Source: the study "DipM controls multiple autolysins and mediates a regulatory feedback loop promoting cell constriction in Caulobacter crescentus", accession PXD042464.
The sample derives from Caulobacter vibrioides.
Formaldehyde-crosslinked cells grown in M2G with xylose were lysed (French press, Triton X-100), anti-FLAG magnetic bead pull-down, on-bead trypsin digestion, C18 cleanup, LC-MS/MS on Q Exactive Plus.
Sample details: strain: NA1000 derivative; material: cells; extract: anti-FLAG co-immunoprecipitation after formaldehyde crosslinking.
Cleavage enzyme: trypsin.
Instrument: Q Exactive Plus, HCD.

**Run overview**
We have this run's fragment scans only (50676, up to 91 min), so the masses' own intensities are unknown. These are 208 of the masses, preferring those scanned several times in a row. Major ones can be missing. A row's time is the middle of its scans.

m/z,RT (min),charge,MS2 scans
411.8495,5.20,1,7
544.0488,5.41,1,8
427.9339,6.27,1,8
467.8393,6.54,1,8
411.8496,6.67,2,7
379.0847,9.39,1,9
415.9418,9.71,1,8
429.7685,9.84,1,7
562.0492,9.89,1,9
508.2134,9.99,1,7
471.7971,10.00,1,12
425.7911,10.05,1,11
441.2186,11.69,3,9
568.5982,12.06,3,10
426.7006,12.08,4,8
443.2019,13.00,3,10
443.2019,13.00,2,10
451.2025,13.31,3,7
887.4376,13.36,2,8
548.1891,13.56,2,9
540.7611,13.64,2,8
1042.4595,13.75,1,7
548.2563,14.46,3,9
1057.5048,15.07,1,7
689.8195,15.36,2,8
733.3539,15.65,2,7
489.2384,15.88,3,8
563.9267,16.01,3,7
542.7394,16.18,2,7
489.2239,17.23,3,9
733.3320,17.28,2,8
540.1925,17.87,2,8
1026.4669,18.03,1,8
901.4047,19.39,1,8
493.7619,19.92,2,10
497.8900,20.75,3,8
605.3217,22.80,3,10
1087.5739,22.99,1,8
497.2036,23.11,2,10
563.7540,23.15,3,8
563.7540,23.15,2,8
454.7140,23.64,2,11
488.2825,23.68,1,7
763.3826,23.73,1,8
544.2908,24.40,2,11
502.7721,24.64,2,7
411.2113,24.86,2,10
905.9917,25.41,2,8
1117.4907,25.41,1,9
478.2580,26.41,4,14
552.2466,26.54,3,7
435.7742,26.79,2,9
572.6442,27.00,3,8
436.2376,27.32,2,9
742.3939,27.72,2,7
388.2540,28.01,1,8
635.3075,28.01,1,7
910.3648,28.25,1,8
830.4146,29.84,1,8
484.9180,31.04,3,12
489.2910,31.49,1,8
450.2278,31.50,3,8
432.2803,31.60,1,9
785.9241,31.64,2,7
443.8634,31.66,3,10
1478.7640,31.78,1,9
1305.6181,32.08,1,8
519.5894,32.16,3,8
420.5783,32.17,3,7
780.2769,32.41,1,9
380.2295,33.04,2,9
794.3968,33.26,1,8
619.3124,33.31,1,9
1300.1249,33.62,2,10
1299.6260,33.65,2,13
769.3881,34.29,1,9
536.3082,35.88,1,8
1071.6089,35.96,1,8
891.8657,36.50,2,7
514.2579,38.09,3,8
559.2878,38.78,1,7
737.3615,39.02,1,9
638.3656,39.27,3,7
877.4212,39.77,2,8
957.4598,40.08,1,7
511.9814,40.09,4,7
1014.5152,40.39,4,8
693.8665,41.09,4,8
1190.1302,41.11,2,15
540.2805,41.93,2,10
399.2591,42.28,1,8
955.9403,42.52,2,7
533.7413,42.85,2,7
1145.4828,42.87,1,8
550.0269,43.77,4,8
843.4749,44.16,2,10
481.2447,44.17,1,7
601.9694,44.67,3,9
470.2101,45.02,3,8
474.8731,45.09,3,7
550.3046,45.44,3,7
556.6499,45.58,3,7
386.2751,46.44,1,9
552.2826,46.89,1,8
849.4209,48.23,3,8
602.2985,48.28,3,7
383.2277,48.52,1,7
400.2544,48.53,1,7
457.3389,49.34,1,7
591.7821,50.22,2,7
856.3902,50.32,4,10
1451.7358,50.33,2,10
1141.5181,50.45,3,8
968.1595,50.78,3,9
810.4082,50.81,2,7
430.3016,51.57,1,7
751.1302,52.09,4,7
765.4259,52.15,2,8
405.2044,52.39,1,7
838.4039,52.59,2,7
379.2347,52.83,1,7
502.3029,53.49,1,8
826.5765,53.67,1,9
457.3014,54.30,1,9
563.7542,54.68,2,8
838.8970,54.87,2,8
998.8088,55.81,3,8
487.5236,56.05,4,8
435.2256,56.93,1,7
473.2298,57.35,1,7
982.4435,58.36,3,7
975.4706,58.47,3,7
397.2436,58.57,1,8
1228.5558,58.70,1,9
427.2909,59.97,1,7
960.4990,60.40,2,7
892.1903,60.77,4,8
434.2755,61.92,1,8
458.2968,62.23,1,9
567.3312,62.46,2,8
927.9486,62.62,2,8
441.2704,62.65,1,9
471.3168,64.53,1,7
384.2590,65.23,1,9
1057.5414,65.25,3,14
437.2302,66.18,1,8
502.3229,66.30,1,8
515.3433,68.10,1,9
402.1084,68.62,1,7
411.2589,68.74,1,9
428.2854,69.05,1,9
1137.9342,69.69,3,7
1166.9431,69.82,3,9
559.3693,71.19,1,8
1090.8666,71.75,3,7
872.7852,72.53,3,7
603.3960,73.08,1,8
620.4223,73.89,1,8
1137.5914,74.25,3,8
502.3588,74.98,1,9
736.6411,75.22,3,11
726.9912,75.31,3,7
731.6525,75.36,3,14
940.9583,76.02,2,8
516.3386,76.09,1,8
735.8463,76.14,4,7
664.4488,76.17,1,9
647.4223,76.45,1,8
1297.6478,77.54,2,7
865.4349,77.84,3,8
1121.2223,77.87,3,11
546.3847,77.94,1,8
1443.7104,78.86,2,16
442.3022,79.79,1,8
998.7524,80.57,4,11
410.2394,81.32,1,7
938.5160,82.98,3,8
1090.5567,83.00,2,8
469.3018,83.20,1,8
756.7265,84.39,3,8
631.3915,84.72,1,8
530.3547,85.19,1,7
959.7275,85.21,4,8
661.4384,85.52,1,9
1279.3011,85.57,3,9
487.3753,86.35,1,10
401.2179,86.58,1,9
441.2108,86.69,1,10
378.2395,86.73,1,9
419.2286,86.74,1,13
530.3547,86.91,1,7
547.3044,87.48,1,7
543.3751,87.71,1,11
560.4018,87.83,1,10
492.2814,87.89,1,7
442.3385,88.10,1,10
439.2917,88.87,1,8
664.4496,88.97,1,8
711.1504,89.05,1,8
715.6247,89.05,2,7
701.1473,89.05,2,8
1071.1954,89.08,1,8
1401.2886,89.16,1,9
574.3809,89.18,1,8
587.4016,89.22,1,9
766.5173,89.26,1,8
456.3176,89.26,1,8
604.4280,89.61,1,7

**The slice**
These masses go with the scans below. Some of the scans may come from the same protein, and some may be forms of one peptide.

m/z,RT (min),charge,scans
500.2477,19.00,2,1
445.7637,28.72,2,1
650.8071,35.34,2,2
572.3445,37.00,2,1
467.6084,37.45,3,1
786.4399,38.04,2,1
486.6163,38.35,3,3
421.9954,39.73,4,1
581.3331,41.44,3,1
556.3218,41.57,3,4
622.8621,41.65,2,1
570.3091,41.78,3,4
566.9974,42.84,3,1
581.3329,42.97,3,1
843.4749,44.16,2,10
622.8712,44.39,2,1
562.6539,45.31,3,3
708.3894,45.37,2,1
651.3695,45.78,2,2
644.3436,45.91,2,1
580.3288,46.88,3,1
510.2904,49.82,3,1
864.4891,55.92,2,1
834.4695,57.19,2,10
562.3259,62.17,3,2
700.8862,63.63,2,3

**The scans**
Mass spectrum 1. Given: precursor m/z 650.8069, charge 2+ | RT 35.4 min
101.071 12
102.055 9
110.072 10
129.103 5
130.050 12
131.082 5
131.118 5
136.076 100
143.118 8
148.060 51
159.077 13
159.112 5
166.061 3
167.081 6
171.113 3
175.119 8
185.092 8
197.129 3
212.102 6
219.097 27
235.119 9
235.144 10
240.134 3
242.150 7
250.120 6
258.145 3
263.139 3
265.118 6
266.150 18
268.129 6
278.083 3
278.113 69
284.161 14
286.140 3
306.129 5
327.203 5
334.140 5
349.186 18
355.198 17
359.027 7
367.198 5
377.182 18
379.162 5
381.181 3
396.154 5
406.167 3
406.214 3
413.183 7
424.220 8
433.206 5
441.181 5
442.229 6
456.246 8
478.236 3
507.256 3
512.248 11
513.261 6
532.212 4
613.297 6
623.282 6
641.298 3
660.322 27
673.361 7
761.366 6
Peak identities:
102.055 → immonium E
130.050 → y1-H2O
131.082 → int. AS-CO
136.076 → immonium Y
143.118 → int. VA-CO
148.060 → y1
159.077 → int. AS
167.081 → int. PS-H2O
171.113 → int. VA
185.092 → int. PS
219.097 → y2
235.144 → int. YV-CO
240.134 → int. SVA-H2O
250.120 → a3
258.145 → int. SVA
263.139 → int. YV
265.118 → int. YT
266.150 → int. PSV-H2O
268.129 → int. TPS-H2O
278.113 → b3
284.161 → int. PSV
286.140 → int. TPS
306.129 → y3
349.186 → a4
355.198 → int. PSVA
377.182 → b4
442.229 → int. PSVAS
613.297 → a6
623.282 → b6-H2O
641.298 → b6
660.322 → y7
761.366 → y8
Rank 1: GGYVYTPSVASAE (99%)
From: Soluble lytic murein transglycosylase SdpA (sdpA, A0A0H3C7P1)

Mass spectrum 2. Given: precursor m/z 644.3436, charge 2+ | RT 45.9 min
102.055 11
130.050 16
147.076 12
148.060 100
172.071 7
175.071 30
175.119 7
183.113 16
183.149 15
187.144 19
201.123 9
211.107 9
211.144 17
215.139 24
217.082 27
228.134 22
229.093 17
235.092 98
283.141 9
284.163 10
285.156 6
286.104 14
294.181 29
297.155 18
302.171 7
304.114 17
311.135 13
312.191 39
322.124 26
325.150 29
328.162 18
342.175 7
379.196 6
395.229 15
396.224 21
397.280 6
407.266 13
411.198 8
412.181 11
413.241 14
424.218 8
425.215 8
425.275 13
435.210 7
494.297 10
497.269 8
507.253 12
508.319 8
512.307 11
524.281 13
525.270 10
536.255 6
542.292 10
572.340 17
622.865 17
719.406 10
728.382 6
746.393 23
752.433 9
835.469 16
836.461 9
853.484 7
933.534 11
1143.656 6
Peak identities:
102.055 → immonium E
130.050 → y1-H2O
147.076 → int. SS-CO
148.060 → y1
172.071 → int. NG
175.071 → int. SS
183.113 → int. VT-H2O
183.149 → int. PL-CO
187.144 → int. LT-CO
201.123 → int. VT
211.107 → b2-NH3
211.144 → int. PL
215.139 → int. LT
217.082 → y2-H2O
228.134 → b2
229.093 → int. NGG
235.092 → y2
284.163 → int. TLS-H2O
285.156 → b3
294.181 → int. TPL-H2O
302.171 → int. TLS
304.114 → y3-H2O
312.191 → int. TPL
322.124 → y3
325.150 → b4-NH3
328.162 → int. NGGV
342.175 → b4
413.241 → int. TPLT
424.218 → b5-NH3
425.275 → int. PLTL
435.210 → y4
512.307 → int. PLTLS
524.281 → b6-H2O
525.270 → b6-NH3
536.255 → y5
542.292 → b6
728.382 → y7-H2O
746.393 → y7
752.433 → b8
835.469 → b9-H2O
853.484 → b9
Rank 1: LNGGVTPLTLSSE (99%)
From: Soluble lytic murein transglycosylase SdpA (sdpA, A0A0H3C7P1)

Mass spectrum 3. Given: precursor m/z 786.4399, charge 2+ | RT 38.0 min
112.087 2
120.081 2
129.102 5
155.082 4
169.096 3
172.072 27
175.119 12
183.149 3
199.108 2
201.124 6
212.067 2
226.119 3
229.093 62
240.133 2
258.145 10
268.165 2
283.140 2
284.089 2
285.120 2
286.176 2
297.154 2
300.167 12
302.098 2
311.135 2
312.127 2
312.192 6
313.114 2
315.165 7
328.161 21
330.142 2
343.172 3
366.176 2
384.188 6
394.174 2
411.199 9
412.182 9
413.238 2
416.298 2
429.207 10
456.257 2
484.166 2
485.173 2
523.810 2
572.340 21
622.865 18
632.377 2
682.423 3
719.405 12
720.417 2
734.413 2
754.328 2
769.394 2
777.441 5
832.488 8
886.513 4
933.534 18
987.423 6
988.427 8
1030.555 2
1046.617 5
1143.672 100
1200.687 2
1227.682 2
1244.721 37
Peak identities:
112.087 → immonium R-NH3
172.072 → b2
175.119 → y1
199.108 → int. TP
201.124 → int. VT
212.067 → b3-NH3
229.093 → b3
240.133 → int. GVT-H2O
258.145 → int. GVT
300.167 → a4
311.135 → b4-NH3
312.192 → int. TPL
315.165 → int. GGVT
328.161 → b4
411.199 → b5-H2O
412.182 → b5-NH3
413.238 → int. TPLT
416.298 → y3
429.207 → b5
523.810 → y9++
572.340 → y10++
622.865 → y11++
632.377 → y5
719.405 → y6
720.417 → y14-H2O++
777.441 → p-H2O++
832.488 → y7
933.534 → y8
1046.617 → y9
1143.672 → y10
1227.682 → y11-NH3
1244.721 → y11
Rank 1: NGGVTPLTLSSELKR (99%)
From: Soluble lytic murein transglycosylase SdpA (sdpA, A0A0H3C7P1)

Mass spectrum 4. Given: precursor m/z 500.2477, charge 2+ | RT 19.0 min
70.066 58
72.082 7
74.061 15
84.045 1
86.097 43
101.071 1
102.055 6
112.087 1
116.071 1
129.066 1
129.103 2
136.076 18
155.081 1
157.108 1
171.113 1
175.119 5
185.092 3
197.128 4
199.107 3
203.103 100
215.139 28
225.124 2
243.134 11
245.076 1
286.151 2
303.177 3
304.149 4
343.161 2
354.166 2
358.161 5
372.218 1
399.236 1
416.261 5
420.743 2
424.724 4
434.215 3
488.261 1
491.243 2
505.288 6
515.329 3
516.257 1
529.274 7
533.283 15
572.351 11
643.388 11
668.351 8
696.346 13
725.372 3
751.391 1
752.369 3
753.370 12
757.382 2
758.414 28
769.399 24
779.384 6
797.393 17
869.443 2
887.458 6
Peak identities:
70.066 → immonium P
72.082 → immonium V
74.061 → immonium T
112.087 → immonium R-NH3
136.076 → immonium Y
171.113 → int. TP-CO
185.092 → y2-H2O
199.107 → int. TP
203.103 → y2
304.149 → y3
434.215 → b4
491.243 → p-H2O++
505.288 → a5
516.257 → b5-NH3
533.283 → b5
668.351 → a6
696.346 → b6
769.399 → a7
779.384 → b7-H2O
797.393 → b7
Rank 1: RGGYVYTPS (98%)
From: Soluble lytic murein transglycosylase SdpA (sdpA, A0A0H3C7P1)

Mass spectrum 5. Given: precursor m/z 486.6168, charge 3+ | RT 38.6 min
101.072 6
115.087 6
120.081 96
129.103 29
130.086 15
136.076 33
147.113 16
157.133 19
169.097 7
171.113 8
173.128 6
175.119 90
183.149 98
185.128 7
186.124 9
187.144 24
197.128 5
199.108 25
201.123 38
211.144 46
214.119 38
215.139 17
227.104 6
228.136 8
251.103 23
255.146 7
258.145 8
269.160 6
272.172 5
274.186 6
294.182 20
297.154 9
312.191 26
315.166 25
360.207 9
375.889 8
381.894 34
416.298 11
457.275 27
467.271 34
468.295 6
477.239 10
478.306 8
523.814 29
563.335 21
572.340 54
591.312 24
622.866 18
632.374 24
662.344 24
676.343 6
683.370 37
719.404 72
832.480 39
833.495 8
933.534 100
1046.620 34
Compared with scan 3, this peptide measures about 114.04 Da lighter. Shared peaks include that scan's y3, y5, y6, y8, y9, y9++, y10++ and y11++. Moved by the same mass: scan 3's b4 to 214.119 (b3 here), b5 to 315.166 (b4 here).
Peak identities:
171.113 → int. TP-CO
173.128 → int. VT-CO
175.119 → y1
183.149 → int. PL-CO
186.124 → a3
187.144 → int. LT-CO
197.128 → int. LT-H2O
199.108 → int. TP
201.123 → int. VT
211.144 → int. PL
214.119 → b3
215.139 → int. LT
258.145 → int. GVT
294.182 → int. TPL-H2O
297.154 → b4-H2O
312.191 → int. TPL
315.166 → b4
360.207 → y6++
416.298 → y3
467.271 → y8++
523.814 → y9++
563.335 → y10-H2O++
572.340 → y10++
622.866 → y11++
632.374 → y5
719.404 → y6
933.534 → y8
1046.620 → y9
Rank 1: GGVTPLTLSSELKR (99%)
From: Soluble lytic murein transglycosylase SdpA (sdpA, A0A0H3C7P1)

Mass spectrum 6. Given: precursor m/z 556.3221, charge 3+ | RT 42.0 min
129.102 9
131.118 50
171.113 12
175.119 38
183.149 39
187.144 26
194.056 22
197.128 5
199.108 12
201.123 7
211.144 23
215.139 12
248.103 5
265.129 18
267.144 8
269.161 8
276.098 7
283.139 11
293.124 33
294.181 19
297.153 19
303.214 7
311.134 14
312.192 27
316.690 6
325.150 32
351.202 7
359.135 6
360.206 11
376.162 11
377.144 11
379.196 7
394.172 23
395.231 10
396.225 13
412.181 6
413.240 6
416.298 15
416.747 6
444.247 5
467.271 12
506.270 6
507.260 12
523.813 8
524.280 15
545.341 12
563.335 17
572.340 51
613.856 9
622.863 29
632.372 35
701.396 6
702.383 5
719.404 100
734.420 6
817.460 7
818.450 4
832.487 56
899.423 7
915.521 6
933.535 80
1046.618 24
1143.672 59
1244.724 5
Peak identities: none
Rank 1: unidentified

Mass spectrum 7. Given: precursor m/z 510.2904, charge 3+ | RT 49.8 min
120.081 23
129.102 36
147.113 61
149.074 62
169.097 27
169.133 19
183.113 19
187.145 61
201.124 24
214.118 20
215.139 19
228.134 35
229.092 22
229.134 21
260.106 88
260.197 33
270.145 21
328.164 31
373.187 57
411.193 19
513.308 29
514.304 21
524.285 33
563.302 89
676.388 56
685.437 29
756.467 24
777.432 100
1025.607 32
Compared with scan 2, this peptide measures about 241.18 Da heavier. The peaks in common include scan 2's b2. Moved by the same mass: scan 2's y3 to 563.302 (y5 here), y4 to 676.388 (y6 here), y5 to 777.432 (y7 here).
Peak identities:
129.102 → y1-H2O
147.113 → y1
214.118 → int. GGV
228.134 → b2
229.092 → int. NGG
260.197 → y2
328.164 → int. NGGV
524.285 → b6-H2O
563.302 → y5
676.388 → y6
777.432 → y7
Rank 1: LNGGVTPLTLSSELK (90%)
From: Soluble lytic murein transglycosylase SdpA (sdpA, A0A0H3C7P1)

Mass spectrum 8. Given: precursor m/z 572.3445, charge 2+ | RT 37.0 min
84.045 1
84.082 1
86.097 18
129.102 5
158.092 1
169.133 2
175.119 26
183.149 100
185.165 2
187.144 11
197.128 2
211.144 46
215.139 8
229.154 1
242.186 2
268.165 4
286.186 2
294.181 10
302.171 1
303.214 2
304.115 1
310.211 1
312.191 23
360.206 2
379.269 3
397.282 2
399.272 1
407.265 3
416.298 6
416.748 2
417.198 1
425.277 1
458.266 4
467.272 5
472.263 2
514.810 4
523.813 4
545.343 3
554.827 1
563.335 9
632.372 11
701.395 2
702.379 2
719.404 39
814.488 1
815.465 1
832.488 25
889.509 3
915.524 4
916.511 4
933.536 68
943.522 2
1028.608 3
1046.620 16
Relative to scan 5, this peptide measures about 314.15 Da lighter. Recurring here: that scan's y3, y5, y6, y6++, y8, y8++, y9 and y9++.
Peak identities:
84.045 → immonium E-H2O
84.082 → immonium K-NH3
86.097 → immonium L/I
158.092 → y1-NH3
175.119 → y1
183.149 → a2
187.144 → int. LT-CO
197.128 → int. LT-H2O
211.144 → b2
215.139 → int. LT
242.186 → int. LK
286.186 → y2-NH3
294.181 → b3-H2O
302.171 → int. TLS
303.214 → y2
304.115 → int. SSE
312.191 → b3
360.206 → y6++
397.282 → a4
399.272 → y3-NH3
407.265 → b4-H2O
416.298 → y3
416.748 → y7++
417.198 → int. LSSE
425.277 → b4
458.266 → y8-H2O++
467.272 → y8++
514.810 → y9-H2O++
523.813 → y9++
545.343 → y4
563.335 → p-H2O++
632.372 → y5
701.395 → y6-H2O
702.379 → y6-NH3
719.404 → y6
815.465 → y7-NH3
832.488 → y7
915.524 → y8-H2O
916.511 → y8-NH3
933.536 → y8
1028.608 → y9-H2O
1046.620 → y9
Rank 1: PLTLSSELKR (90%)
From: Soluble lytic murein transglycosylase SdpA (sdpA, A0A0H3C7P1)

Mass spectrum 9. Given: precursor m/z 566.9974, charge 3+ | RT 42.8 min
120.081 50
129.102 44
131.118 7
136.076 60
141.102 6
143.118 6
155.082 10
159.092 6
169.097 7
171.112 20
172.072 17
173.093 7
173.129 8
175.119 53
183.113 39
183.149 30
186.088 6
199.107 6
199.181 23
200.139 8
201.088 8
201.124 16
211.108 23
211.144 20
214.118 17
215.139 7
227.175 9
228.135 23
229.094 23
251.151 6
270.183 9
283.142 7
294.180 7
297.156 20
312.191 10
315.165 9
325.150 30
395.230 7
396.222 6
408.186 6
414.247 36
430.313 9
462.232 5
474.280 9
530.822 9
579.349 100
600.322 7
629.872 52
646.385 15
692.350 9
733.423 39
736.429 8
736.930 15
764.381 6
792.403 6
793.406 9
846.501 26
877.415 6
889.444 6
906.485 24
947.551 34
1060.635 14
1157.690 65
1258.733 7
Against scan 3, the neutral mass is about 127.11 Da heavier. Shared peaks include that scan's y1. Moved by the same mass: scan 3's y6 to 846.501 (y7 here), y8 to 1060.635 (y9 here).
Peak identities:
171.112 → int. TP-CO
172.072 → int. NG
173.129 → int. VT-CO
175.119 → y1
183.113 → int. VT-H2O
183.149 → int. PL-CO
199.107 → int. TP
200.139 → a2
201.124 → int. VT
211.108 → b2-NH3
211.144 → int. PL
214.118 → int. GGV
215.139 → int. LT
228.135 → b2
229.094 → int. NGG
294.180 → int. TPL-H2O
312.191 → int. TPL
315.165 → int. GGVT
325.150 → b4-NH3
430.313 → y3
474.280 → y8++
530.822 → y9++
579.349 → y10++
629.872 → y11++
646.385 → y5
733.423 → y6
736.429 → y14++
846.501 → y7
947.551 → y8
1060.635 → y9
1157.690 → y10
1258.733 → y11
Rank 1: LNGGVTPLTLSSELK[Methyl]R (85%)
From: Soluble lytic murein transglycosylase SdpA (sdpA, A0A0H3C7P1)

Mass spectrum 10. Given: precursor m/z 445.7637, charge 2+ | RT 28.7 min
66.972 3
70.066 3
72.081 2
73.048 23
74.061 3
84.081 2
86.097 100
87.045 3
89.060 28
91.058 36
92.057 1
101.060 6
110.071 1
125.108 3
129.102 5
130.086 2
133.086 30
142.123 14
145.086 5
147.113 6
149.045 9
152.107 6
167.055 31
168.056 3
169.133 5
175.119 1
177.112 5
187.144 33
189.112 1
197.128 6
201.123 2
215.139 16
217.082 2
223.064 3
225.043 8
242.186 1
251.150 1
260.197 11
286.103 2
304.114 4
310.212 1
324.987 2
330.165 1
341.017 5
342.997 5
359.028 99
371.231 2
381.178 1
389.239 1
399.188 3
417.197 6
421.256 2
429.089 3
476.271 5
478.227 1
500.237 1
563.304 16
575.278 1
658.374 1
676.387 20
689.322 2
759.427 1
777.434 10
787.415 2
Compared with scan 7, the neutral mass is about 638.34 Da lighter. Shared peaks include scan 7's y1, y2, y5, y6 and y7.
Peak identities:
74.061 → immonium T
84.081 → immonium K-NH3
86.097 → immonium L/I
129.102 → y1-H2O
130.086 → y1-NH3
147.113 → y1
187.144 → a2
197.128 → b2-H2O
215.139 → b2
242.186 → y2-H2O
260.197 → y2
286.103 → int. SSE-H2O
304.114 → int. SSE
310.212 → b3-H2O
330.165 → int. SEL
371.231 → y3-H2O
389.239 → y3
417.197 → int. LSSE
476.271 → y4
563.304 → y5
658.374 → y6-H2O
676.387 → y6
759.427 → y7-H2O
777.434 → y7
Rank 1: LTLSSELK (99%)
From: Soluble lytic murein transglycosylase SdpA (sdpA, A0A0H3C7P1)

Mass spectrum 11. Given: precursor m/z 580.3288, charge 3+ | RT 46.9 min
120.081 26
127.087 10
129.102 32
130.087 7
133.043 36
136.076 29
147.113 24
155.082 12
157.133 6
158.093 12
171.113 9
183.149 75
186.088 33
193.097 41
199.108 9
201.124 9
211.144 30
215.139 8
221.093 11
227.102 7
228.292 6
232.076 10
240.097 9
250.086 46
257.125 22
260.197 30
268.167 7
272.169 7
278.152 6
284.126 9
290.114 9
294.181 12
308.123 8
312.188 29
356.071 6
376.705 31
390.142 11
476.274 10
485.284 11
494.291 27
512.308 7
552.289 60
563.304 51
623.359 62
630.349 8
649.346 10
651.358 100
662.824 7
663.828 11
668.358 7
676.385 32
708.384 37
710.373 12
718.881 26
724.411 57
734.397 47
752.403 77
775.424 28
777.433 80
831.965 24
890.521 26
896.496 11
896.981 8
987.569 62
Relative to scan 7, this peptide measures about 210.12 Da heavier. Recurring here: that scan's y1, y2, y5, y6 and y7.
Peak identities:
129.102 → y1-H2O
130.087 → y1-NH3
147.113 → y1
171.113 → int. TP-CO
183.149 → int. PL-CO
199.108 → int. TP
201.124 → int. VT
211.144 → int. PL
215.139 → int. LT
260.197 → y2
376.705 → b8++
476.274 → y4
485.284 → y9-H2O++
494.291 → y9++
512.308 → int. PLTLS
552.289 → b6
563.304 → y5
623.359 → b13-H2O++
651.358 → b7
676.385 → y6
724.411 → a8
734.397 → b8-H2O
752.403 → b8
777.433 → y7
890.521 → y8
987.569 → y9
Rank 1: ARLN[Ammonia-loss]GGVTPLTLSSELK (70%)
From: Soluble lytic murein transglycosylase SdpA (sdpA, A0A0H3C7P1), if the peptide is right

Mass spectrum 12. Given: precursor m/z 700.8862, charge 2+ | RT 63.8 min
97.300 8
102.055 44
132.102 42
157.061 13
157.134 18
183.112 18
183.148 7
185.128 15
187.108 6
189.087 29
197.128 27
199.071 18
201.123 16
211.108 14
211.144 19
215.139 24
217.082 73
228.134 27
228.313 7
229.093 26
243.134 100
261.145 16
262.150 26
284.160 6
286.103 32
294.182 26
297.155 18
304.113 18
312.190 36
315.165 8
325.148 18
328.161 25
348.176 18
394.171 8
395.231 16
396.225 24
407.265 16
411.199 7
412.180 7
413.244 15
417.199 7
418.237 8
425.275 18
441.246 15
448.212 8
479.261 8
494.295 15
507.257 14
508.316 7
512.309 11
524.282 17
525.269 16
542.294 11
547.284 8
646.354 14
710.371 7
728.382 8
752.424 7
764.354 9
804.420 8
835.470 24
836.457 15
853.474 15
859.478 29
Relative to scan 2, this peptide measures about 113.09 Da heavier. Shared peaks include scan 2's b2, b6, b8 and b9. Moved by the same mass: scan 2's y1 to 261.145 (y2 here), y2 to 348.176 (y3 here), y7 to 859.478 (y8 here).
Peak identities:
102.055 → immonium E
132.102 → y1
211.108 → b2-NH3
228.134 → b2
229.093 → int. NGG
243.134 → y2-H2O
261.145 → y2
286.103 → int. SSE-H2O
294.182 → int. TPL-H2O
304.113 → int. SSE
312.190 → int. TPL
315.165 → int. GGVT
325.148 → b4-NH3
328.161 → int. NGGV
348.176 → y3
417.199 → y4-H2O
425.275 → int. PLTL
441.246 → b5
512.309 → int. PLTLS
524.282 → b6-H2O
525.269 → b6-NH3
542.294 → b6
752.424 → b8
835.470 → b9-H2O
836.457 → b9-NH3
853.474 → b9
859.478 → y8
Rank 1: LNGGVTPLTLSSEL (99%)
From: Soluble lytic murein transglycosylase SdpA (sdpA, A0A0H3C7P1)

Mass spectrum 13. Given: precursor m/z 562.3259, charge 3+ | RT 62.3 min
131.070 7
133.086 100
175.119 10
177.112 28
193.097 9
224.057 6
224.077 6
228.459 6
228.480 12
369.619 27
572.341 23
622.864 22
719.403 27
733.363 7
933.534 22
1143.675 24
Compared with scan 9, this peptide measures about 14.01 Da lighter. Shared peaks include that scan's y1. Shifted by that mass, divided by the ion's charge: scan 9's y6 to 719.403, y8 to 933.534, y10 to 1143.675, y10++ to 572.341, y11++ to 622.864.
Peak identities:
175.119 → y1
572.341 → y10++
622.864 → y11++
719.403 → y6
933.534 → y8
1143.675 → y10
Rank 1: LNGGVTPLTLSSELKR (90%)
From: Soluble lytic murein transglycosylase SdpA (sdpA, A0A0H3C7P1)

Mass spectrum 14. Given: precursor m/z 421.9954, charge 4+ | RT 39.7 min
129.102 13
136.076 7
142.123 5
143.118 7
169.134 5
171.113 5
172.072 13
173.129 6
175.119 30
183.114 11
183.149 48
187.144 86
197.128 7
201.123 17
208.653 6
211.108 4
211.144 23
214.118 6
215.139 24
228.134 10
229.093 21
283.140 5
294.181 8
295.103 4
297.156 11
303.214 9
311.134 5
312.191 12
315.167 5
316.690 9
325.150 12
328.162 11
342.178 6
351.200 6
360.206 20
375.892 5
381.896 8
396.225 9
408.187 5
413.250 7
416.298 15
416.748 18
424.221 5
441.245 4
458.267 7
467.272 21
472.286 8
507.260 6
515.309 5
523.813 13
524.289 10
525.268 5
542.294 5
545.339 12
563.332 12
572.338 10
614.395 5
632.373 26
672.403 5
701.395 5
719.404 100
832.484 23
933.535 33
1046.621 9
Same neutral mass as scan 13, at another charge, but 23 min earlier. Recurring here: that scan's y1, y6, y8 and y10++.
Peak identities:
172.072 → int. NG
173.129 → int. VT-CO
175.119 → y1
183.114 → int. VT-H2O
183.149 → int. PL-CO
187.144 → int. LT-CO
197.128 → int. LT-H2O
201.123 → int. VT
208.653 → y3++
211.108 → b2-NH3
211.144 → int. PL
214.118 → int. GGV
215.139 → int. LT
228.134 → b2
229.093 → int. NGG
294.181 → int. TPL-H2O
303.214 → y2
312.191 → int. TPL
315.167 → int. GGVT
316.690 → y5++
325.150 → b4-NH3
328.162 → int. NGGV
342.178 → b4
351.200 → y6-H2O++
360.206 → y6++
381.896 → y10+++
413.250 → a5
416.298 → y3
416.748 → y7++
424.221 → b5-NH3
441.245 → b5
458.267 → y8-H2O++
467.272 → y8++
523.813 → y9++
525.268 → b6-NH3
542.294 → b6
545.339 → y4
563.332 → y10-H2O++
572.338 → y10++
632.373 → y5
672.403 → y12++
701.395 → y6-H2O
719.404 → y6
832.484 → y7
933.535 → y8
1046.621 → y9
Rank 1: LNGGVTPLTLSSELKR (99%)
From: Soluble lytic murein transglycosylase SdpA (sdpA, A0A0H3C7P1)

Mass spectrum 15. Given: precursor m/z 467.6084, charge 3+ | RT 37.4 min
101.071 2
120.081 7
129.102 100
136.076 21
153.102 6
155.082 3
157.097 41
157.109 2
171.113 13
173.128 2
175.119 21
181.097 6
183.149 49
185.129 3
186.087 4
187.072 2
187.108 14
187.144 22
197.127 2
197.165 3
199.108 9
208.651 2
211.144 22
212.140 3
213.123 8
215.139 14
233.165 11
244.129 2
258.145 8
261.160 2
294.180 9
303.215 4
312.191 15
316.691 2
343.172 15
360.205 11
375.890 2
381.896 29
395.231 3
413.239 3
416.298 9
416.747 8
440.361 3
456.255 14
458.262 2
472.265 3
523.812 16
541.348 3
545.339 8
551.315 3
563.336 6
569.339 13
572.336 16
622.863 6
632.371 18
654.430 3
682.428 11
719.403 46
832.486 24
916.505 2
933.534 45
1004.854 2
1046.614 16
Against scan 5, the neutral mass is about 57.03 Da lighter. The peaks in common include scan 5's y5, y6, y6++, y8, y9, y9++, y10++ and y11++. Moved by the same mass: scan 5's b3 to 157.097 (b2 here), b4 to 258.145 (b3 here).
Peak identities:
129.102 → a2
157.097 → b2
157.109 → y1-H2O
171.113 → int. TP-CO
175.119 → y1
181.097 → int. TP-H2O
183.149 → int. PL-CO
187.144 → int. LT-CO
197.127 → int. LT-H2O
199.108 → int. TP
208.651 → y3++
211.144 → int. PL
215.139 → int. LT
258.145 → b3
294.180 → int. TPL-H2O
303.215 → y2
312.191 → int. TPL
316.691 → y5++
360.205 → y6++
381.896 → y10+++
413.239 → int. TPLT
416.298 → y3
416.747 → y7++
458.262 → y8-H2O++
523.812 → y9++
545.339 → y4
551.315 → b6-H2O
563.336 → y10-H2O++
572.336 → y10++
622.863 → y11++
632.371 → y5
719.403 → y6
832.486 → y7
916.505 → y8-NH3
933.534 → y8
1046.614 → y9
Rank 1: GVTPLTLSSELKR (99%)
From: Soluble lytic murein transglycosylase SdpA (sdpA, A0A0H3C7P1)

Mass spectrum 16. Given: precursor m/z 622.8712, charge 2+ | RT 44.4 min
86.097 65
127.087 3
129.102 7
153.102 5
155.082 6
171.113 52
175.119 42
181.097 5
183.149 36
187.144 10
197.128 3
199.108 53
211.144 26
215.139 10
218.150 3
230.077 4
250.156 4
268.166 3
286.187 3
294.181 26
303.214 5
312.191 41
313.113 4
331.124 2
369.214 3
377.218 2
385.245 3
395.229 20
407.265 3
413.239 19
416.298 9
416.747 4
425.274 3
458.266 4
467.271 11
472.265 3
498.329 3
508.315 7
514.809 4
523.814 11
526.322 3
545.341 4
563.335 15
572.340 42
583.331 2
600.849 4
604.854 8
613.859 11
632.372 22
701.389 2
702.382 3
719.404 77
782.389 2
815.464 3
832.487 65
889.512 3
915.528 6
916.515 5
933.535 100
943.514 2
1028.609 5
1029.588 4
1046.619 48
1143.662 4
Against scan 8, the neutral mass is about 101.05 Da heavier. The peaks in common include scan 8's y5, y6, y7, y7++, y8, y8++, y9 and y9++. Shifted by that mass: scan 8's b2 to 312.191 (b3 here), b3 to 413.239 (b4 here), b4 to 526.322 (b5 here).
Peak identities:
86.097 → immonium L/I
171.113 → a2
175.119 → y1
181.097 → b2-H2O
183.149 → int. PL-CO
187.144 → int. LT-CO
197.128 → int. LT-H2O
199.108 → b2
211.144 → int. PL
215.139 → int. LT
286.187 → y2-NH3
294.181 → b3-H2O
303.214 → y2
312.191 → b3
385.245 → a4
395.229 → b4-H2O
413.239 → b4
416.298 → y3
416.747 → y7++
425.274 → int. PLTL
458.266 → y8-H2O++
467.271 → y8++
498.329 → a5
508.315 → b5-H2O
514.809 → y9-H2O++
523.814 → y9++
526.322 → b5
545.341 → y4
563.335 → y10-H2O++
572.340 → y10++
613.859 → p-H2O++
632.372 → y5
701.389 → y6-H2O
702.382 → y6-NH3
719.404 → y6
815.464 → y7-NH3
832.487 → y7
915.528 → y8-H2O
916.515 → y8-NH3
933.535 → y8
1028.609 → y9-H2O
1029.588 → y9-NH3
1046.619 → y9
Rank 1: TPLTLSSELKR (90%)
From: Soluble lytic murein transglycosylase SdpA (sdpA, A0A0H3C7P1)

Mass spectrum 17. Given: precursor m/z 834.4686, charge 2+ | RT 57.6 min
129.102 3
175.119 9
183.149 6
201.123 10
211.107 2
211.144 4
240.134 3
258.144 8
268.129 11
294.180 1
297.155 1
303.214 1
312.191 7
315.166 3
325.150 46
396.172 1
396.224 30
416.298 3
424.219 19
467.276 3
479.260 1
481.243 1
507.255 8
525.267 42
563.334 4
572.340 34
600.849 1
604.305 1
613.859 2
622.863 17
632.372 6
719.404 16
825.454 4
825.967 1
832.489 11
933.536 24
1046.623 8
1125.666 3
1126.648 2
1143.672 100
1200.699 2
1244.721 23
Relative to scan 14, the neutral mass is about 17.03 Da lighter. Shared peaks include that scan's y3, y5, y6, y7, y8, y8++, y9 and y10++. Shifted by that mass: scan 14's b2 to 211.107, b4 to 325.150, b5 to 424.219, b6 to 525.267.
Peak identities:
175.119 → y1
183.149 → int. PL-CO
201.123 → int. VT
211.107 → b2
211.144 → int. PL
240.134 → a3
258.144 → int. GVT
268.129 → b3
294.180 → int. TPL-H2O
297.155 → a4
303.214 → y2
312.191 → int. TPL
315.166 → int. GGVT
325.150 → b4
396.224 → a5
416.298 → y3
424.219 → b5
467.276 → y8++
507.255 → b6-H2O
525.267 → b6
563.334 → y10-H2O++
572.340 → y10++
604.305 → b7-H2O
613.859 → y11-H2O++
622.863 → y11++
632.372 → y5
719.404 → y6
832.489 → y7
933.536 → y8
1046.623 → y9
1125.666 → y10-H2O
1126.648 → y10-NH3
1143.672 → y10
1244.721 → y11
Rank 1: LN[Ammonia-loss]GGVTPLTLSSELKR (70%)
From: Soluble lytic murein transglycosylase SdpA (sdpA, A0A0H3C7P1), if the peptide is right

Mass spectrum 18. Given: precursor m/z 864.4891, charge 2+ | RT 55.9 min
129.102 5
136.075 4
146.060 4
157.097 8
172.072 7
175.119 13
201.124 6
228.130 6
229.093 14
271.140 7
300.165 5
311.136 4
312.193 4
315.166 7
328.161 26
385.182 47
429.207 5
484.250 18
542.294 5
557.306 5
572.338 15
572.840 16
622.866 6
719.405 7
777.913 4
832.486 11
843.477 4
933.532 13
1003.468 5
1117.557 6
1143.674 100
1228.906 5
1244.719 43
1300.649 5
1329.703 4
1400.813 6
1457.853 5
Compared with scan 13, this peptide measures about 43.01 Da heavier. Shared peaks include scan 13's y1, y6, y8, y10, y10++ and y11++.
Peak identities:
129.102 → a1
157.097 → b1
172.072 → int. NG
175.119 → y1
201.124 → int. VT
229.093 → int. NGG
271.140 → b2
300.165 → a3
311.136 → b3-NH3
312.193 → int. TPL
315.166 → int. GGVT
328.161 → b3
385.182 → b4
484.250 → b5
572.338 → y10++
572.840 → y10++ 13C
622.866 → y11++
719.405 → y6
832.486 → y7
933.532 → y8
1143.674 → y10
1244.719 → y11
1400.813 → y13
Rank 1: [Carbamyl]-LNGGVTPLTLSSELKR (90%)
From: Soluble lytic murein transglycosylase SdpA (sdpA, A0A0H3C7P1)

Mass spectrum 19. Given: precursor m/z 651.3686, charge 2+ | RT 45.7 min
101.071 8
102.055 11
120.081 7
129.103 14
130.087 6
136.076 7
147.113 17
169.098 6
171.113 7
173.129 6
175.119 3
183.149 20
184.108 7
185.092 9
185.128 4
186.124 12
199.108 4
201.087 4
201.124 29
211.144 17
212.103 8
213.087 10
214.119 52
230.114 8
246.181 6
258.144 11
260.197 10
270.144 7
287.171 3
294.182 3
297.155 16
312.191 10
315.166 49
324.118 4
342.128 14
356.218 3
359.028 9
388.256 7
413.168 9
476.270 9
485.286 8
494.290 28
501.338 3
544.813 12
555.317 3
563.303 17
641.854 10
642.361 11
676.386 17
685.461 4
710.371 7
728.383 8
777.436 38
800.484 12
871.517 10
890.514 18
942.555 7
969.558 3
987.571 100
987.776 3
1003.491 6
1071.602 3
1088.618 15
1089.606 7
Against scan 5, this peptide measures about 156.11 Da lighter. The peaks in common include scan 5's b3 and b4. Moved by the same mass: scan 5's y3 to 260.197 (y2 here), y5 to 476.270 (y4 here), y6 to 563.303 (y5 here), y8 to 777.436 (y7 here), y9 to 890.514 (y8 here).
Peak identities:
102.055 → immonium E
129.103 → y1-H2O
130.087 → y1-NH3
147.113 → y1
171.113 → int. TP-CO
173.129 → int. VT-CO
183.149 → int. PL-CO
186.124 → a3
199.108 → int. TP
201.124 → int. VT
211.144 → int. PL
214.119 → b3
258.144 → int. GVT
260.197 → y2
287.171 → a4
294.182 → int. TPL-H2O
297.155 → b4-H2O
312.191 → int. TPL
315.166 → b4
476.270 → y4
485.286 → y9-H2O++
494.290 → y9++
544.813 → y10++
563.303 → y5
642.361 → p-H2O++
676.386 → y6
777.436 → y7
890.514 → y8
969.558 → y9-H2O
987.571 → y9
1071.602 → y10-NH3
1088.618 → y10
Rank 1: GGVTPLTLSSELK (99%)
From: Soluble lytic murein transglycosylase SdpA (sdpA, A0A0H3C7P1)

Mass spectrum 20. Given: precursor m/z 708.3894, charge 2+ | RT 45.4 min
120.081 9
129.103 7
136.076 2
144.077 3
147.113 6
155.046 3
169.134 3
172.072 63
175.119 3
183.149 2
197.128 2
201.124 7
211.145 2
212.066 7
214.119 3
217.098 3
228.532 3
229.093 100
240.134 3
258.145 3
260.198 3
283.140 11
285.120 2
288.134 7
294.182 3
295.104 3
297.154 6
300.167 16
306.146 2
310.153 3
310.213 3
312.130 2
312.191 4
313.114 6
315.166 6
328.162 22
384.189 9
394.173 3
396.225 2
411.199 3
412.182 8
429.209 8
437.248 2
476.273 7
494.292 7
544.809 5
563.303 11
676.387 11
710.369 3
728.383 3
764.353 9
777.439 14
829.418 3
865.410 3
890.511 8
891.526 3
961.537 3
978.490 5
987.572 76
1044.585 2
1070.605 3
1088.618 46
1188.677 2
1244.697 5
Compared with scan 7, the neutral mass is about 113.09 Da lighter. Shared peaks include that scan's y1, y2, y5, y6 and y7.
Peak identities:
129.103 → y1-H2O
144.077 → a2
147.113 → y1
155.046 → b2-NH3
172.072 → b2
183.149 → int. PL-CO
201.124 → int. VT
211.145 → int. PL
212.066 → b3-NH3
214.119 → int. GGV
229.093 → b3
240.134 → int. GVT-H2O
258.145 → int. GVT
260.198 → y2
294.182 → int. TPL-H2O
300.167 → a4
310.153 → b4-H2O
312.191 → int. TPL
315.166 → int. GGVT
328.162 → b4
411.199 → b5-H2O
412.182 → b5-NH3
429.209 → b5
437.248 → y8-NH3++
476.273 → y4
494.292 → y9++
544.809 → y10++
563.303 → y5
676.387 → y6
777.439 → y7
890.511 → y8
987.572 → y9
1070.605 → y10-H2O
1088.618 → y10
Rank 1: NGGVTPLTLSSELK (99%)
From: Soluble lytic murein transglycosylase SdpA (sdpA, A0A0H3C7P1)

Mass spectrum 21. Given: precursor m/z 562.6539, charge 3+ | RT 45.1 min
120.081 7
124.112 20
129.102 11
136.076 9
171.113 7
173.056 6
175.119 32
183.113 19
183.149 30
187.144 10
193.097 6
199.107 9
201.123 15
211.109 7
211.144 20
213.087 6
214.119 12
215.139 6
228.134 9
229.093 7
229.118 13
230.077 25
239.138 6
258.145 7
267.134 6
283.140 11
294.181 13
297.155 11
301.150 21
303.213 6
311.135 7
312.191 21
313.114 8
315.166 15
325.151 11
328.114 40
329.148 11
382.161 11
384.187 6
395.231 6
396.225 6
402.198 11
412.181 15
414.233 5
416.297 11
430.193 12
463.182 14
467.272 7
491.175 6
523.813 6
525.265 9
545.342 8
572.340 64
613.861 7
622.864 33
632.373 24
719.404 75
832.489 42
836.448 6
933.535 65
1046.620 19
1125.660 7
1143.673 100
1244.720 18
Against scan 13, this peptide measures about 0.98 Da heavier. Recurring here: that scan's y1, y6, y8, y10, y10++ and y11++.
Peak identities:
171.113 → int. TP-CO
173.056 → int. N[Deamidated]G
175.119 → y1
183.149 → int. PL-CO
187.144 → int. LT-CO
199.107 → int. TP
201.123 → a2
211.109 → b2-H2O
211.144 → int. PL
214.119 → int. GGV
215.139 → int. LT
229.118 → b2
230.077 → int. N[Deamidated]GG
258.145 → a3
294.181 → int. TPL-H2O
303.213 → y2
312.191 → int. TPL
315.166 → int. GGVT
325.151 → b4-H2O
329.148 → int. N[Deamidated]GGV
416.297 → y3
467.272 → y8++
523.813 → y9++
525.265 → b6-H2O
545.342 → y4
572.340 → y10++
613.861 → y11-H2O++
622.864 → y11++
632.373 → y5
719.404 → y6
832.489 → y7
836.448 → b9-H2O
933.535 → y8
1046.620 → y9
1125.660 → y10-H2O
1143.673 → y10
1244.720 → y11
Rank 1: LN[Deamidated]GGVTPLTLSSELKR (90%)
From: Soluble lytic murein transglycosylase SdpA (sdpA, A0A0H3C7P1)

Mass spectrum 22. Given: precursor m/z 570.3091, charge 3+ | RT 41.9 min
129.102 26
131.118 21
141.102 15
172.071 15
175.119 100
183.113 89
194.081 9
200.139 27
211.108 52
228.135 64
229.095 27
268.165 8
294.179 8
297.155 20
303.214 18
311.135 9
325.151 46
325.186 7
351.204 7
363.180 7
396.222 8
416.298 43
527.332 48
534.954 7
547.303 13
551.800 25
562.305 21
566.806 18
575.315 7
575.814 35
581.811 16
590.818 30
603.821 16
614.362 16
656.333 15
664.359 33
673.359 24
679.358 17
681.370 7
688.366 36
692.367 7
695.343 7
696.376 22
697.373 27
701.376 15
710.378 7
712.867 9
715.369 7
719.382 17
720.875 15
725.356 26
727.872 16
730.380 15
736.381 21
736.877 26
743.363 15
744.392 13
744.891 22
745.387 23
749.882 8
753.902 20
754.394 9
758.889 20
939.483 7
Peak identities:
175.119 → y1
200.139 → a2
211.108 → b2-NH3
228.135 → b2
229.095 → int. NGG
303.214 → y2
325.151 → b4-NH3
363.180 → y6-H2O++
416.298 → y3
575.315 → y10-H2O++
656.333 → y5
725.356 → y6-H2O
743.363 → y6
939.483 → y8-H2O
Rank 1: LNGGVTPLTLSSELKR with an aluminium ion in place of three protons (+23.958 Da) (unlocalised) (40%)
From: Soluble lytic murein transglycosylase SdpA (sdpA, A0A0H3C7P1), if the peptide is right

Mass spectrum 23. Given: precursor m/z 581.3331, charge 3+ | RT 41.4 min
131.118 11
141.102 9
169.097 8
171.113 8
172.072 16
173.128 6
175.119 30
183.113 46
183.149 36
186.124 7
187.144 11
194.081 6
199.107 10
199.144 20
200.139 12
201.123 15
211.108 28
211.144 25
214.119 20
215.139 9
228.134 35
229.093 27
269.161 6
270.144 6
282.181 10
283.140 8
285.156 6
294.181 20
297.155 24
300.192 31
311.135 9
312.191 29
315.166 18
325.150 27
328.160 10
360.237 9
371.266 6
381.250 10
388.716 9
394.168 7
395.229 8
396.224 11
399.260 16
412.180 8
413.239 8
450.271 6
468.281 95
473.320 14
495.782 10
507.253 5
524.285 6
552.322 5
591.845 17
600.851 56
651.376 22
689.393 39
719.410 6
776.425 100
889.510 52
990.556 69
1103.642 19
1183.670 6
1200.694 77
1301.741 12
Against scan 13, the neutral mass is about 57.02 Da heavier. The peaks in common include that scan's y1. Moved by the same mass, divided by the ion's charge: that scan's y6 to 776.425, y8 to 990.556, y10 to 1200.694, y10++ to 600.851, y11++ to 651.376.
Peak identities:
171.113 → int. TP-CO
172.072 → int. NG
173.128 → int. VT-CO
175.119 → y1
183.113 → int. VT-H2O
183.149 → int. PL-CO
187.144 → int. LT-CO
199.107 → int. TP
200.139 → a2
201.123 → int. VT
211.108 → b2-NH3
211.144 → int. PL
214.119 → int. GGV
215.139 → int. LT
228.134 → b2
229.093 → int. NGG
285.156 → b3
294.181 → int. TPL-H2O
312.191 → int. TPL
315.166 → int. GGVT
325.150 → b4-NH3
328.160 → int. NGGV
360.237 → y2
388.716 → y6++
413.239 → int. TPLT
473.320 → y3
495.782 → y8++
524.285 → b6-H2O
552.322 → y9++
591.845 → y10-H2O++
600.851 → y10++
651.376 → y11++
689.393 → y5
776.425 → y6
889.510 → y7
990.556 → y8
1103.642 → y9
1183.670 → y10-NH3
1200.694 → y10
1301.741 → y11
Rank 1: LNGGVTPLTLSSELK[Carbamidomethyl]R (70%)
From: Soluble lytic murein transglycosylase SdpA (sdpA, A0A0H3C7P1), if the peptide is right

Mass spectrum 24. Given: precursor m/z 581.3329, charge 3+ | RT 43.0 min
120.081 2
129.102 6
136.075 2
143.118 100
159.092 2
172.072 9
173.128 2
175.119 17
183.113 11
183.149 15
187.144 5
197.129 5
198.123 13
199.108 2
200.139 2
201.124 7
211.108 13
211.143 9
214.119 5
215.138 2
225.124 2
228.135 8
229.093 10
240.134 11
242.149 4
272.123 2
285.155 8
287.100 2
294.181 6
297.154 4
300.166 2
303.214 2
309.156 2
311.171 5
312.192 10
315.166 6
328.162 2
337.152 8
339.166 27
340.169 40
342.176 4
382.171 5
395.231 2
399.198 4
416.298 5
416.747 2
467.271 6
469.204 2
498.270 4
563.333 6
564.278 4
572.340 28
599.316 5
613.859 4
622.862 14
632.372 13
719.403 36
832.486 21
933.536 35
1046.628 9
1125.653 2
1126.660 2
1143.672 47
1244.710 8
Relative to scan 13, this peptide measures about 57.02 Da heavier. Recurring here: scan 13's y1, y6, y8, y10, y10++ and y11++.
Peak identities:
143.118 → a1
172.072 → int. NG
173.128 → int. VT-CO
175.119 → y1
183.113 → int. VT-H2O
183.149 → int. PL-CO
187.144 → int. LT-CO
197.129 → int. LT-H2O
199.108 → int. TP
200.139 → y3-NH3++
201.124 → int. VT
211.143 → int. PL
214.119 → int. GGV
215.138 → int. LT
229.093 → int. NGG
285.155 → b2
294.181 → int. TPL-H2O
303.214 → y2
312.192 → int. TPL
315.166 → int. GGVT
328.162 → int. NGGV
342.176 → b3
382.171 → b4-NH3
399.198 → b4
416.298 → y3
416.747 → y7++
467.271 → y8++
498.270 → b5
563.333 → y10-H2O++
572.340 → y10++
599.316 → b6
613.859 → y11-H2O++
622.862 → y11++
632.372 → y5
719.403 → y6
832.486 → y7
933.536 → y8
1046.628 → y9
1125.653 → y10-H2O
1126.660 → y10-H2O 13C
1143.672 → y10
1244.710 → y11
Rank 1: [Carbamidomethyl]-LNGGVTPLTLSSELKR (55%)
From: Soluble lytic murein transglycosylase SdpA (sdpA, A0A0H3C7P1), if the peptide is right

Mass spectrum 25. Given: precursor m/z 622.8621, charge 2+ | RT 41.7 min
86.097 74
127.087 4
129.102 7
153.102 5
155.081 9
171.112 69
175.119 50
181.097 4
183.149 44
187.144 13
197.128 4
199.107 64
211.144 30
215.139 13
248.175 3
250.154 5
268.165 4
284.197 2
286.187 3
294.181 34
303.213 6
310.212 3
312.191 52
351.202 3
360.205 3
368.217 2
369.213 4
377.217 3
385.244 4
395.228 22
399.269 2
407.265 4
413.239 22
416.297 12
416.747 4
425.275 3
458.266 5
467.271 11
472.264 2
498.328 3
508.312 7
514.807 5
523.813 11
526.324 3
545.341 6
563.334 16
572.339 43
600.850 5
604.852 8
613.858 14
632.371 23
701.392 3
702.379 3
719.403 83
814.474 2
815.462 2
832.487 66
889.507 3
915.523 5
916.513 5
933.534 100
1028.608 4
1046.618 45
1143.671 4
The same precursor as scan 16, but 3 min earlier. Shared peaks include that scan's y6, y7, y7++, y8, y8++, y9, y9++ and y10++.
Peak identities:
86.097 → immonium L/I
171.112 → a2
175.119 → y1
181.097 → b2-H2O
183.149 → int. PL-CO
187.144 → int. LT-CO
197.128 → int. LT-H2O
199.107 → b2
211.144 → int. PL
215.139 → int. LT
284.197 → a3
286.187 → y2-NH3
294.181 → b3-H2O
303.213 → y2
312.191 → b3
351.202 → y6-H2O++
360.205 → y6++
385.244 → a4
395.228 → b4-H2O
399.269 → y3-NH3
413.239 → b4
416.297 → y3
416.747 → y7++
425.275 → int. PLTL
458.266 → y8-H2O++
467.271 → y8++
498.328 → a5
508.312 → b5-H2O
514.807 → y9-H2O++
523.813 → y9++
526.324 → b5
545.341 → y4
563.334 → y10-H2O++
572.339 → y10++
613.858 → p-H2O++
632.371 → y5
701.392 → y6-H2O
702.379 → y6-NH3
719.403 → y6
814.474 → y7-H2O
815.462 → y7-NH3
832.487 → y7
915.523 → y8-H2O
916.513 → y8-NH3
933.534 → y8
1028.608 → y9-H2O
1046.618 → y9
1143.671 → y10
Rank 1: TPLTLSSELKR (99%)
From: Soluble lytic murein transglycosylase SdpA (sdpA, A0A0H3C7P1)

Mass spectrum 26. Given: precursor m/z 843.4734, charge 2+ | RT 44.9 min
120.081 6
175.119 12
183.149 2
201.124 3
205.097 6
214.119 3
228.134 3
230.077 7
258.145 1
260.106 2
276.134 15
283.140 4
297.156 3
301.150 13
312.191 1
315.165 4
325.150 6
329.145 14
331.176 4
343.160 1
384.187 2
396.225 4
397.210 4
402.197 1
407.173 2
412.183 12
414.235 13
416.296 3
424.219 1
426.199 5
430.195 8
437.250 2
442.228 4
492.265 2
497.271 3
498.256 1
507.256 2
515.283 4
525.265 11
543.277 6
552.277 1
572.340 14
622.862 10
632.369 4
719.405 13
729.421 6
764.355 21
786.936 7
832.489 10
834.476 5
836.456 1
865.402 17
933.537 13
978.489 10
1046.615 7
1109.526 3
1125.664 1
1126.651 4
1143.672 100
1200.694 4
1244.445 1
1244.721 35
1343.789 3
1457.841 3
Same neutral mass as scan 21, at another charge and at about the same time. Shared peaks include that scan's y6, y7, y8, y9, y10, y10++, y11 and y11++.
Peak identities:
175.119 → y1
201.124 → a2
214.119 → int. GGV
230.077 → int. N[Deamidated]GG
258.145 → a3
312.191 → int. TPL
315.165 → a4
325.150 → b4-H2O
329.145 → int. N[Deamidated]GGV
343.160 → b4
414.235 → a5
416.296 → y3
424.219 → b5-H2O
442.228 → b5
515.283 → a6
525.265 → b6-H2O
543.277 → b6
572.340 → y10++
622.862 → y11++
632.369 → y5
719.405 → y6
729.421 → y14++
786.936 → y15++
832.489 → y7
834.476 → p-H2O++
836.456 → b9-H2O
933.537 → y8
1046.615 → y9
1125.664 → y10-H2O
1126.651 → y10-NH3
1143.672 → y10
1244.721 → y11
1343.789 → y12
1457.841 → y14
Rank 1: LN[Deamidated]GGVTPLTLSSELKR (99%)
From: Soluble lytic murein transglycosylase SdpA (sdpA, A0A0H3C7P1)

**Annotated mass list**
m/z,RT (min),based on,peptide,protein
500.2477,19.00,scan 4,RGGYVYTPS,sdpA
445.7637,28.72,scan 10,LTLSSELK,sdpA
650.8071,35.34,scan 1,GGYVYTPSVASAE,sdpA
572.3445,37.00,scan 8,PLTLSSELKR,sdpA
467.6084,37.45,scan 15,GVTPLTLSSELKR,sdpA
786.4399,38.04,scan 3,NGGVTPLTLSSELKR,sdpA
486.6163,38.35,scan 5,GGVTPLTLSSELKR,sdpA
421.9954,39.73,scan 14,LNGGVTPLTLSSELKR,sdpA
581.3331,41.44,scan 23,LNGGVTPLTLSSELK[Carbamidomethyl]R (uncertain),"sdpA, if the peptide is right"
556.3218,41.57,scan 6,unassigned,-
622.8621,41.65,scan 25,TPLTLSSELKR,sdpA
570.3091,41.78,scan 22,LNGGVTPLTLSSELKR with an aluminium ion in place of three protons (+23.958 Da) (unlocalised) (only a guess),"sdpA, if the peptide is right"
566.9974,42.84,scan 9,LNGGVTPLTLSSELK[Methyl]R,sdpA
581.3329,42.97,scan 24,[Carbamidomethyl]-LNGGVTPLTLSSELKR (uncertain),"sdpA, if the peptide is right"
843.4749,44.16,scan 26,LN[Deamidated]GGVTPLTLSSELKR,sdpA
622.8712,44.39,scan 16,TPLTLSSELKR,sdpA
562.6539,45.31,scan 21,LN[Deamidated]GGVTPLTLSSELKR,sdpA
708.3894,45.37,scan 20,NGGVTPLTLSSELK,sdpA
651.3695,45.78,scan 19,GGVTPLTLSSELK,sdpA
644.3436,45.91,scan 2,LNGGVTPLTLSSE,sdpA
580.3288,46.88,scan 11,ARLN[Ammonia-loss]GGVTPLTLSSELK (uncertain),"sdpA, if the peptide is right"
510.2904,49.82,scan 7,LNGGVTPLTLSSELK,sdpA
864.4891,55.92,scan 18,[Carbamyl]-LNGGVTPLTLSSELKR,sdpA
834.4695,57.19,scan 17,LN[Ammonia-loss]GGVTPLTLSSELKR (uncertain),"sdpA, if the peptide is right"
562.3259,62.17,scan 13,LNGGVTPLTLSSELKR,sdpA
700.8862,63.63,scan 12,LNGGVTPLTLSSEL,sdpA

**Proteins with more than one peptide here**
- Scans 1, 2, 3, 4, 5, 7, 8, 9, 10, 12, 13, 14, 15, 16, 18, 19, 20, 21, 25 and 26: 14 peptides of Soluble lytic murein transglycosylase SdpA (sdpA, A0A0H3C7P1). These scans cover residues 665-693 of its 699 residues. Scans 11, 17, 22, 23 and 24 may belong here too.